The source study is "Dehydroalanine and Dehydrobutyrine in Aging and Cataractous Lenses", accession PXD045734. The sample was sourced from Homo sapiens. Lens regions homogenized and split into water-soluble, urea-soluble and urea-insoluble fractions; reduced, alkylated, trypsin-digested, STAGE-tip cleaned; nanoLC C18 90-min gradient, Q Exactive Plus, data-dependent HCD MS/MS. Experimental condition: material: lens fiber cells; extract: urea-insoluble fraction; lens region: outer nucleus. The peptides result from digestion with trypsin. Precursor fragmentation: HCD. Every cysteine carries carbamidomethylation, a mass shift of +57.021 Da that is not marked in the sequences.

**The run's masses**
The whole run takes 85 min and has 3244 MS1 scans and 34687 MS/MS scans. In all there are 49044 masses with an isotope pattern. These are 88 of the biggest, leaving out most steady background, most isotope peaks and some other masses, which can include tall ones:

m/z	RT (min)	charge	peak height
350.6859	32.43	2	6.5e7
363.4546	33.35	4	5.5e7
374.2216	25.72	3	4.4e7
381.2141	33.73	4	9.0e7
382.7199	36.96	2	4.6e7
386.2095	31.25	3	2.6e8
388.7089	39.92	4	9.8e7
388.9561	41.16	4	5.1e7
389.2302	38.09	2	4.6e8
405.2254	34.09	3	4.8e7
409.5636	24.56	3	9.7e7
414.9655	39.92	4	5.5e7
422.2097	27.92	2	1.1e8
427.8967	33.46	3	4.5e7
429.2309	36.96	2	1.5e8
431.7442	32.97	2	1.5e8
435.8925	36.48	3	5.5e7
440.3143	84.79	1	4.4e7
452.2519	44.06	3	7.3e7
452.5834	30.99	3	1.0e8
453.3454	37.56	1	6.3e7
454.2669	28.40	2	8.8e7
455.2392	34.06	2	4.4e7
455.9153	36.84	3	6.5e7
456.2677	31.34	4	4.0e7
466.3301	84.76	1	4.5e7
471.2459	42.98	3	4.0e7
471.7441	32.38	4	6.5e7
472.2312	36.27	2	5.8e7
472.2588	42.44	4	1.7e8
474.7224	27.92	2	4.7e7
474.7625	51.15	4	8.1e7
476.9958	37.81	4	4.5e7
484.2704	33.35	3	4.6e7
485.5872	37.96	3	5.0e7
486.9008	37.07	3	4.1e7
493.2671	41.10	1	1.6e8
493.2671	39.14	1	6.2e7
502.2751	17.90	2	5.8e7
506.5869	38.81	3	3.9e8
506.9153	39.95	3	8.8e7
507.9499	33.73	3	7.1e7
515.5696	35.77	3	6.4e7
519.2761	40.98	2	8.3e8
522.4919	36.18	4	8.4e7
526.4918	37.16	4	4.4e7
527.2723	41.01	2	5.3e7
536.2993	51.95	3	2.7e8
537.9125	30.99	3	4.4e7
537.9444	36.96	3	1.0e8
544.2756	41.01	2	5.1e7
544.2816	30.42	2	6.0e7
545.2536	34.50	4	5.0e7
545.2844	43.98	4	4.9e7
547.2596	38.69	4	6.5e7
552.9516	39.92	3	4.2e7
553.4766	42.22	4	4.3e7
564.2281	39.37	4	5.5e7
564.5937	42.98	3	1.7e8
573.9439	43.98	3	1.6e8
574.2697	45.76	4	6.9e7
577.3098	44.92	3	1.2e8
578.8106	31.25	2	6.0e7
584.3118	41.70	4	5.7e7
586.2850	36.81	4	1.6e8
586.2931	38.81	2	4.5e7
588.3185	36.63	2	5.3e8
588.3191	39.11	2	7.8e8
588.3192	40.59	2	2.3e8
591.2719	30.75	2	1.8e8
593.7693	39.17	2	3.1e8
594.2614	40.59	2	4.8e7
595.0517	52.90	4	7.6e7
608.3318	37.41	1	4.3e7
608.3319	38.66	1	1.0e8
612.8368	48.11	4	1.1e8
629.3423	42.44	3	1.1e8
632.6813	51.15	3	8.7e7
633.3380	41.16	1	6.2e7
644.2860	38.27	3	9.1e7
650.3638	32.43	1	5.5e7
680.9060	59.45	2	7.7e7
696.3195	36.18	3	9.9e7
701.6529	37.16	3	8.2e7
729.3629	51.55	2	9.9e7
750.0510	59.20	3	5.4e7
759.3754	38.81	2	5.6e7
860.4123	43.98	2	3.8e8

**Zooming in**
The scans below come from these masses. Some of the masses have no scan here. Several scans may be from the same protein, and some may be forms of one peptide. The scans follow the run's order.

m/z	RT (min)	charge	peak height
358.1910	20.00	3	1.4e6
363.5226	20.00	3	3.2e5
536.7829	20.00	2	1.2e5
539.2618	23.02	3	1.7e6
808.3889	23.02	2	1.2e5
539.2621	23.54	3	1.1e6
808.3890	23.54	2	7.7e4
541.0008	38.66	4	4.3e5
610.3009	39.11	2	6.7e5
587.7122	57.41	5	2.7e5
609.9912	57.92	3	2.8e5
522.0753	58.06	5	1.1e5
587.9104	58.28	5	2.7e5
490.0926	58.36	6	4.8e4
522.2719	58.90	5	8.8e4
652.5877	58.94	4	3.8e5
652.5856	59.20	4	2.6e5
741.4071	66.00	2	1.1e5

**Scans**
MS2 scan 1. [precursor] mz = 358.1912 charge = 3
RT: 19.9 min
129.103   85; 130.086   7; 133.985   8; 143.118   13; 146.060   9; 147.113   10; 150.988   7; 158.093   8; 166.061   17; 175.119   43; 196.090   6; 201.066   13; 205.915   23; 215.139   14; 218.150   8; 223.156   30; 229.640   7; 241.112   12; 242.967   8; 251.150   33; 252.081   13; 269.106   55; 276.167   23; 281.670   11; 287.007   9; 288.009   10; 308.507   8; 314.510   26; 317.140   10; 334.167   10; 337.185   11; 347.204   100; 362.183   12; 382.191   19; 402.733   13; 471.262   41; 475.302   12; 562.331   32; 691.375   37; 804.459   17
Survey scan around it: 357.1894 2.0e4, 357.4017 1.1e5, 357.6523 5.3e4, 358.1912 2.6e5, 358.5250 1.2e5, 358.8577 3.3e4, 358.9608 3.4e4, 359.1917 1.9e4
Fragment matches: 175.119 (y1 +R), 276.167 (y2 +T), 347.204 (y3 +A), 475.302 (y4 +K), 562.331 (y5 +S), 281.670 (y5 2+), 691.375 (y6 +E), 804.459 (y7 +L), 402.733 (y7 2+), 471.262 (y8 2+ +H), 314.510 (y8 3+), 269.106 (b2 +MH), 382.191 (b3 +L), 158.093 (y1-NH3), 229.640 (y4-NH3 2+), 337.185 (y6-H2O 2+), 241.112 (a2), 223.156 (internal HL-CO), 251.150 (internal HL)
Sequences that fit:
* MHLESKATR (prob. 0.99)

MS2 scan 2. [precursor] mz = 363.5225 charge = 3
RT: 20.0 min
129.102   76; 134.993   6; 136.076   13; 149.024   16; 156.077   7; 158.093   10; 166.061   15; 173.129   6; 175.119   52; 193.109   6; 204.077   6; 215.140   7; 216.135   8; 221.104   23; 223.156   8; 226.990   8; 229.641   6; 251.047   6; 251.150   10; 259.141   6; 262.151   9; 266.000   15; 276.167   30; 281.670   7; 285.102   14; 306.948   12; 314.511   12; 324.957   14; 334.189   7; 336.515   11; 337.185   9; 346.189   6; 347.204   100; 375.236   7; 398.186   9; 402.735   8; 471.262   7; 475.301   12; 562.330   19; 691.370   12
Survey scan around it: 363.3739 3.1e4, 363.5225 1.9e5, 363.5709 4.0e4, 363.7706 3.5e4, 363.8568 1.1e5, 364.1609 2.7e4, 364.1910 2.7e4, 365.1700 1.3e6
Against scan 1, this peptide measures about 15.99 Da heavier. Recurring here: that scan's y3, y4, y5, y5 2+, y6, y7 2+, y8 2+ and y8 3+. Moved by the same mass: scan 1's b2 to 285.102, b3 to 398.186.
Fragment matches: 175.119 (y1 +R), 276.167 (y2 +T), 347.204 (y3 +A), 475.301 (y4 +K), 562.330 (y5 +S), 281.670 (y5 2+), 691.370 (y6 +E), 346.189 (y6 2+), 402.735 (y7 2+ +L), 471.262 (y8 2+ +H), 314.511 (y8 3+), 285.102 (b2 +M(+15.99)H), 398.186 (b3 +L), 158.093 (y1-NH3), 259.141 (y2-NH3), 229.641 (y4-NH3 2+), 337.185 (y6-H2O 2+), 221.104 (b2-CH4SO), 334.189 (b3-CH4SO), 216.135 (internal SK), 223.156 (internal HL-CO), 251.150 (internal HL)
Sequences that fit:
* M(+15.99)HLESKATR (prob. 0.99)

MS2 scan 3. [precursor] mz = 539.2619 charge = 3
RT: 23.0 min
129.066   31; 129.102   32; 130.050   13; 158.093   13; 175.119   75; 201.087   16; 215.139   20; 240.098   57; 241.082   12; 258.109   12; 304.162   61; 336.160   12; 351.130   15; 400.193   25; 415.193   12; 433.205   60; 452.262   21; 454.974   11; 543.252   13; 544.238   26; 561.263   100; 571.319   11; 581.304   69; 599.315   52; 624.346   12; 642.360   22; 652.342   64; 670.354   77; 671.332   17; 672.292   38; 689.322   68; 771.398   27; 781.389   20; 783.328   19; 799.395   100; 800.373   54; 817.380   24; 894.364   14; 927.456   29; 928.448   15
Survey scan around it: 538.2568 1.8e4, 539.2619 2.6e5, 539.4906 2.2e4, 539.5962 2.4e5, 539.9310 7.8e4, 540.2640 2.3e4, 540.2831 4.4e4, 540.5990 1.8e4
Fragment matches: 175.119 (y1 +R), 304.162 (y2 +E), 433.205 (y3 +Q(+0.98)), 561.263 (y4 +Q), 689.322 (y5 +Q), 817.380 (y6 +Q), 599.315 (b5), 670.354 (b6 +A), 799.395 (b7 +E), 927.456 (b8 +Q), 158.093 (y1-NH3), 415.193 (y3-H2O), 543.252 (y4-H2O), 544.238 (y4-NH3), 672.292 (y5-NH3), 336.160 (y5-H2O 2+), 400.193 (y6-H2O 2+), 452.262 (b4-H2O), 581.304 (b5-H2O), 652.342 (b6-H2O), 781.389 (b7-H2O), 215.139 (a2), 571.319 (a5), 642.360 (a6), 771.398 (a7), 201.087 (internal AE), 240.098 (internal EQ-H2O), 258.109 (internal EQ)
Sequences that fit:
* EIRAEAEQQQQ(+0.98)ER (prob. 0.98)

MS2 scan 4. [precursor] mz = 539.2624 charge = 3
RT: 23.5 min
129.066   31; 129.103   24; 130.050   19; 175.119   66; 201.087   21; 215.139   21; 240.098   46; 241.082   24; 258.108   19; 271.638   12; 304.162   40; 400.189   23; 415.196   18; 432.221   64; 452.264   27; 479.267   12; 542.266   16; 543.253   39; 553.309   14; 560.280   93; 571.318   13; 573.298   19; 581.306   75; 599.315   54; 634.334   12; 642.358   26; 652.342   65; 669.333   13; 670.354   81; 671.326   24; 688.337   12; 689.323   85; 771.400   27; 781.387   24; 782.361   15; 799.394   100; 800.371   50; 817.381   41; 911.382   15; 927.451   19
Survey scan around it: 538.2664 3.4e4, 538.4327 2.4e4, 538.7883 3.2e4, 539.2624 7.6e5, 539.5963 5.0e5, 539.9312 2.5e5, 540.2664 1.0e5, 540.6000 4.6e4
Same precursor as scan 3. A modification may sit on another residue here, which would move the fragments between the two sites. Recurring here: scan 3's b5, b6, b7, b8, y1, y2, y5 and y6.
Fragment matches: 175.119 (y1 +R), 304.162 (y2 +E), 432.221 (y3 +Q), 560.280 (y4 +Q), 689.323 (y5 +Q(+0.98)), 817.381 (y6 +Q), 599.315 (b5), 670.354 (b6 +A), 799.394 (b7 +E), 927.451 (b8 +Q), 415.196 (y3-NH3), 542.266 (y4-H2O), 543.253 (y4-NH3), 271.638 (y4-H2O 2+), 400.189 (y6-H2O 2+), 452.264 (b4-H2O), 581.306 (b5-H2O), 652.342 (b6-H2O), 781.387 (b7-H2O), 215.139 (a2), 571.318 (a5), 642.358 (a6), 771.400 (a7), 201.087 (internal AE), 240.098 (internal EQ-H2O), 258.108 (internal EQ)
Sequences that fit:
* EIRAEAEQQ(+0.98)QQER (prob. 0.95)

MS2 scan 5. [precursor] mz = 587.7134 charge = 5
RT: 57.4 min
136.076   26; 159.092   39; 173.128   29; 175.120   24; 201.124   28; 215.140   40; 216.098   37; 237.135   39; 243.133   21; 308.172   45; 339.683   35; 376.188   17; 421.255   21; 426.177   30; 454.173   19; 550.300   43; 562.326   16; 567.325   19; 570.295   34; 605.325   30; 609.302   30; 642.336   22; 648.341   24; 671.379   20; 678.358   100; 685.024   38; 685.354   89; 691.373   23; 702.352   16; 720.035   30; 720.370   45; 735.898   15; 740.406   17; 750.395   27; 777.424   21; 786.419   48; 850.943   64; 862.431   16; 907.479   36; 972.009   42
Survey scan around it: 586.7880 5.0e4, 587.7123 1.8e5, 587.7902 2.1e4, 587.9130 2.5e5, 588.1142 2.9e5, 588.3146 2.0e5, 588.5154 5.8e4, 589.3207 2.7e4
Relative to scan 1, the neutral mass is about 1861.98 Da heavier. The peaks in common include that scan's y1, y5 and y6.
Fragment matches: 175.120 (y1 +R), 562.326 (y5), 691.373 (y6 +E), 671.379 (y11 2+), 735.898 (y12 2+ +Q(+0.98)), 786.419 (y13 2+ +T), 850.943 (y14 2+ +E), 907.479 (y15 2+ +L), 605.325 (y15 3+), 972.009 (y16 2+ +E), 648.341 (y16 3+), 720.035 (y18 3+ +SQ), 237.135 (b2 +VH), 308.172 (b3 +A), 421.255 (b4 +L), 550.300 (b5 +E), 678.358 (b6 +Q), 339.683 (b6 2+), 777.424 (b7 +V), 215.140 (internal LE-CO), 216.098 (internal SQ), 243.133 (internal LE), 720.370 (y18 3+ isotope)
Sequences that fit:
* VHALEQVSQELETQ(+0.98)LRMHLESKATR (prob. 0.95)

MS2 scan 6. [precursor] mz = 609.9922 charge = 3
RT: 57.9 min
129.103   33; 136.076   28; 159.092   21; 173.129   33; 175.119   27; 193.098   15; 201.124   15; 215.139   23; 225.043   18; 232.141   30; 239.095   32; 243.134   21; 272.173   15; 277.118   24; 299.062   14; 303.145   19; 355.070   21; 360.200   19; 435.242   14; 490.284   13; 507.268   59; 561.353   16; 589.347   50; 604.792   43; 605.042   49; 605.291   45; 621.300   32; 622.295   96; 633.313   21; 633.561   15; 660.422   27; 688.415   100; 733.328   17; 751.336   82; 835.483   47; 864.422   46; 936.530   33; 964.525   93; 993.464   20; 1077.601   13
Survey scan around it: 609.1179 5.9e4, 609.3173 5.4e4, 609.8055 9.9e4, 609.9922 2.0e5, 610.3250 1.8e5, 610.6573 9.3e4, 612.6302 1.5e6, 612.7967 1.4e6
Fragment matches: no assignments
Sequences that fit: none found

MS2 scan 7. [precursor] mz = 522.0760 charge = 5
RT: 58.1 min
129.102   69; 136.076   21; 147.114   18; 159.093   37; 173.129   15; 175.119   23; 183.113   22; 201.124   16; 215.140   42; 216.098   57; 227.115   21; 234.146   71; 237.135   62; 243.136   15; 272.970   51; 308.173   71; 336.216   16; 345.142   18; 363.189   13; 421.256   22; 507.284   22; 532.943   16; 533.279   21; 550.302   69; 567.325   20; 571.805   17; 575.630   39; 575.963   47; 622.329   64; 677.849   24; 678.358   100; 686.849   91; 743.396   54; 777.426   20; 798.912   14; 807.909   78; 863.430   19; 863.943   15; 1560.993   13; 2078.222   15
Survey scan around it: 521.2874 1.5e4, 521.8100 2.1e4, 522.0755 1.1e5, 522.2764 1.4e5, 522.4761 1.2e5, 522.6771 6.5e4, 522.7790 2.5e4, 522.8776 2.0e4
Against scan 5, this peptide measures about 328.19 Da lighter. The peaks in common include that scan's b2, b3, b4, b5, b6 and b7. Moved by the same mass, divided by the ion's charge: scan 5's y5 to 234.146 (y2 here), y6 to 363.189 (y3 here), y11 2+ to 507.284 (y8 2+ here), y12 2+ to 571.805 (y9 2+ here), y13 2+ to 622.329 (y10 2+ here).
Fragment matches: 147.114 (y1 +K), 234.146 (y2 +S), 363.189 (y3 +E), 507.284 (y8 2+), 571.805 (y9 2+ +Q(+0.98)), 622.329 (y10 2+ +T), 686.849 (y11 2+ +E), 743.396 (y12 2+ +L), 807.909 (y13 2+ +E), 237.135 (b2 +VH), 308.173 (b3 +A), 421.256 (b4 +L), 550.302 (b5 +E), 678.358 (b6 +Q), 777.426 (b7 +V), 129.102 (y1-H2O), 677.849 (y11-H2O 2+), 798.912 (y13-H2O 2+), 863.430 (y14-NH3 2+), 215.140 (internal LE-CO), 216.098 (internal SQ), 243.136 (internal LE), 345.142 (internal SQE)
Sequences that fit:
* VHALEQVSQELETQ(+0.98)LRMHLESK (prob. 0.98)

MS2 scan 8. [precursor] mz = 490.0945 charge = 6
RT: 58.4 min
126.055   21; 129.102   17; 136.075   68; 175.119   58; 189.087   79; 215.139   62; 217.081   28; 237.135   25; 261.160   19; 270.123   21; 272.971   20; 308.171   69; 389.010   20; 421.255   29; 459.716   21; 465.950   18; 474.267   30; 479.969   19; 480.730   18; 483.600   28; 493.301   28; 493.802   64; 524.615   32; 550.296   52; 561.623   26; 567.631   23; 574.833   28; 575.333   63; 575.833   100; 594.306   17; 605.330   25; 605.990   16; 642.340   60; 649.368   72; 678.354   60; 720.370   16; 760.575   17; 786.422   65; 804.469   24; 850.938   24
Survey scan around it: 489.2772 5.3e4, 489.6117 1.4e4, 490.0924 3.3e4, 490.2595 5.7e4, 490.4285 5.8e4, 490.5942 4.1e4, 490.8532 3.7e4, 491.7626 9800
Fragment matches: 175.119 (y1 +R), 804.469 (y7), 786.422 (y13 2+), 524.615 (y13 3+), 850.938 (y14 2+ +E), 567.631 (y14 3+), 605.330 (y15 3+ +L), 237.135 (b2 +VH), 308.171 (b3 +A), 421.255 (b4 +L), 550.296 (b5 +E), 678.354 (b6 +Q)
Sequences that fit:
* VHALEQVSQELETQ(+0.98)LRMHLESKATR picked at isotope +1 (prob. 0.85)
* none of these (prob. 0.15)

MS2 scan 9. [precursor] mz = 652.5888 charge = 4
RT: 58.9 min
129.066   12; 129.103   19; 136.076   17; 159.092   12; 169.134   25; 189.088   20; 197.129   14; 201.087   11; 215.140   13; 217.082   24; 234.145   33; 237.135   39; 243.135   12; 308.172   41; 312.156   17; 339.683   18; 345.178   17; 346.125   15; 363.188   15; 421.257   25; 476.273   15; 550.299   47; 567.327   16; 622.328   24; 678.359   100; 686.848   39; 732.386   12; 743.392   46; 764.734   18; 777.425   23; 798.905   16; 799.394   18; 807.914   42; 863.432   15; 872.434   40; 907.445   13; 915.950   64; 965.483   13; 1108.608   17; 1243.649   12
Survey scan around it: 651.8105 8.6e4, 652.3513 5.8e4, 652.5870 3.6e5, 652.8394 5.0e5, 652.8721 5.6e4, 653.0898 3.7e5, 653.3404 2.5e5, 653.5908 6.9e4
Compared with scan 7, the neutral mass is about 0.98 Da heavier. Recurring here: scan 7's b6, b7, y2, y3, y10 2+, y11 2+, y12 2+ and y13 2+.
Fragment matches: 234.145 (y2 +SK), 363.188 (y3 +E), 476.273 (y4 +L), 1243.649 (y10), 622.328 (y10 2+), 686.848 (y11 2+ +E), 743.392 (y12 2+ +L), 807.914 (y13 2+ +E), 872.434 (y14 2+ +Q(+0.98)), 915.950 (y15 2+ +S), 965.483 (y16 2+ +V), 237.135 (b2 +VH), 308.172 (b3 +A), 421.257 (b4 +L), 550.299 (b5 +E), 678.359 (b6 +Q), 339.683 (b6 2+), 777.425 (b7 +V), 129.103 (y1-H2O), 345.178 (y3-H2O), 798.905 (y13-H2O 2+), 799.394 (y13-NH3 2+), 863.432 (y14-H2O 2+), 907.445 (y15-NH3 2+), 189.088 (internal SQ(+0.98)-CO), 215.140 (internal LE-CO), 217.082 (internal SQ(+0.98)), 243.135 (internal LE), 346.125 (internal SQ(+0.98)E)
Sequences that fit:
* VHALEQVSQ(+0.98)ELETQ(+0.98)LRMHLESK (prob. 0.98)

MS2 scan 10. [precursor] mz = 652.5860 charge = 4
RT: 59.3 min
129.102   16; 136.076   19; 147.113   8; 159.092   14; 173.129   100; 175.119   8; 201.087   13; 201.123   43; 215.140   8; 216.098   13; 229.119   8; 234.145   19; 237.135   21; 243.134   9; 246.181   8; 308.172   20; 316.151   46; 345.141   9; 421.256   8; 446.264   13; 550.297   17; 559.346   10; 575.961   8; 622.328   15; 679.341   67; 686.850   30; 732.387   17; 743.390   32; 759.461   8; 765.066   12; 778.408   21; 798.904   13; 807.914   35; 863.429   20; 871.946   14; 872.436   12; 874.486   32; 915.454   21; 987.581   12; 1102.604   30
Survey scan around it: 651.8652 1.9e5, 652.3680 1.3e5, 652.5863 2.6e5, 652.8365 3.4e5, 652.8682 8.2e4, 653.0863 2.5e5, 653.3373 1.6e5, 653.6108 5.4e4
The same precursor as scan 9 and at about the same time. A modification may sit on another residue here, which would move the fragments between the two sites. The peaks in common include scan 9's b3, b4, b5, y2, y10 2+, y11 2+, y12 2+ and y13 2+.
Fragment matches: 147.113 (y1 +K), 234.145 (y2 +S), 622.328 (y10 2+), 686.850 (y11 2+ +E), 743.390 (y12 2+ +L), 807.914 (y13 2+ +E), 871.946 (y14 2+ +Q), 915.454 (y15 2+ +S), 237.135 (b2 +VH), 308.172 (b3 +A), 421.256 (b4 +L), 550.297 (b5 +E), 679.341 (b6 +Q(+0.98)), 778.408 (b7 +V), 129.102 (y1-H2O), 798.904 (y13-H2O 2+), 863.429 (y14-NH3 2+), 201.123 (internal Q(+0.98)V-CO), 215.140 (internal LE-CO), 216.098 (internal SQ), 229.119 (internal Q(+0.98)V), 243.134 (internal LE), 316.151 (internal Q(+0.98)VS), 345.141 (internal SQE)
Sequences that fit:
* VHALEQ(+0.98)VSQELETQ(+0.98)LRMHLESK (prob. 0.98)

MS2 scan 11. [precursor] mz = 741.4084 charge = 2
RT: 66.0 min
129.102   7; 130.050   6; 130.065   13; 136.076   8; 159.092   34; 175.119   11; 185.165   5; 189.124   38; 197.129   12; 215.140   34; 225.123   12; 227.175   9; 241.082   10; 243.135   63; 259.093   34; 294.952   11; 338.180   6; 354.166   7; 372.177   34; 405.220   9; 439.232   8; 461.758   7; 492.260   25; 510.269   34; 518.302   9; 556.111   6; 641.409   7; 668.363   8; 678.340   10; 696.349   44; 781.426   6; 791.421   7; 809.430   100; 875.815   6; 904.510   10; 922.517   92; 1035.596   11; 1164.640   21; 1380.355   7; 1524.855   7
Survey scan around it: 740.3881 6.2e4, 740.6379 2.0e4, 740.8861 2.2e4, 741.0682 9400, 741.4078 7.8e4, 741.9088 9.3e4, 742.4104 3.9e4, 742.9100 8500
Fragment matches: 189.124 (y2 +LG), 338.180 (b3 +SIH), 439.232 (b4 +T), 510.269 (b5 +A), 696.349 (b6 +W), 809.430 (b7 +L), 405.220 (b7 2+), 922.517 (b8 +I), 461.758 (b8 2+), 1035.596 (b9 +L), 518.302 (b9 2+), 1164.640 (b10 +E), 492.260 (b5-H2O), 678.340 (b6-H2O), 791.421 (b7-H2O), 904.510 (b8-H2O), 215.140 (internal LE-CO), 225.123 (internal LE-H2O), 227.175 (internal LI), 241.082 (internal EE-H2O), 243.135 (internal LE), 259.093 (internal EE), 354.166 (internal LEE-H2O), 372.177 (internal LEE), 159.092 (immonium W)
Sequences that fit:
* SIHTAWLILEELG (prob. 0.99)

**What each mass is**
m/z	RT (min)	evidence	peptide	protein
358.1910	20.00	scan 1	MHLESKATR	BFSP2
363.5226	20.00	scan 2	M(+15.99)HLESKATR	BFSP2
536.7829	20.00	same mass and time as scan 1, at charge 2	MHLESKATR	BFSP2
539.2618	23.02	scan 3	EIRAEAEQQQQ(+0.98)ER	BFSP2
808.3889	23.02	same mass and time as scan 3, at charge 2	EIRAEAEQQQQ(+0.98)ER	BFSP2
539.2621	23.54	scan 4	EIRAEAEQQ(+0.98)QQER	BFSP2
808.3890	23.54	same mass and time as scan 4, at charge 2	EIRAEAEQQ(+0.98)QQER	BFSP2
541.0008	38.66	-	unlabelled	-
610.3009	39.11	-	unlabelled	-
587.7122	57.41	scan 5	VHALEQVSQELETQ(+0.98)LRMHLESKATR	BFSP2
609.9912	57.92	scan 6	unlabelled	-
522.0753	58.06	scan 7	VHALEQVSQELETQ(+0.98)LRMHLESK	BFSP2
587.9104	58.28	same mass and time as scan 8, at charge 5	VHALEQVSQELETQ(+0.98)LRMHLESKATR picked at isotope +1	BFSP2
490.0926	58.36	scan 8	VHALEQVSQELETQ(+0.98)LRMHLESKATR picked at isotope +1	BFSP2
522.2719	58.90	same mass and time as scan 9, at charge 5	VHALEQVSQ(+0.98)ELETQ(+0.98)LRMHLESK	BFSP2
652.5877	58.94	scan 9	VHALEQVSQ(+0.98)ELETQ(+0.98)LRMHLESK	BFSP2
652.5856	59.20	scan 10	VHALEQ(+0.98)VSQELETQ(+0.98)LRMHLESK	BFSP2
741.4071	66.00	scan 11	SIHTAWLILEELG	BPGM

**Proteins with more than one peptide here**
- Scans 1, 2, 3, 4, 5, 7, 8, 9 and 10: 4 peptides of Phakinin (BFSP2, Q13515). These scans cover residues 122-146 and 376-388 of its 415 residues.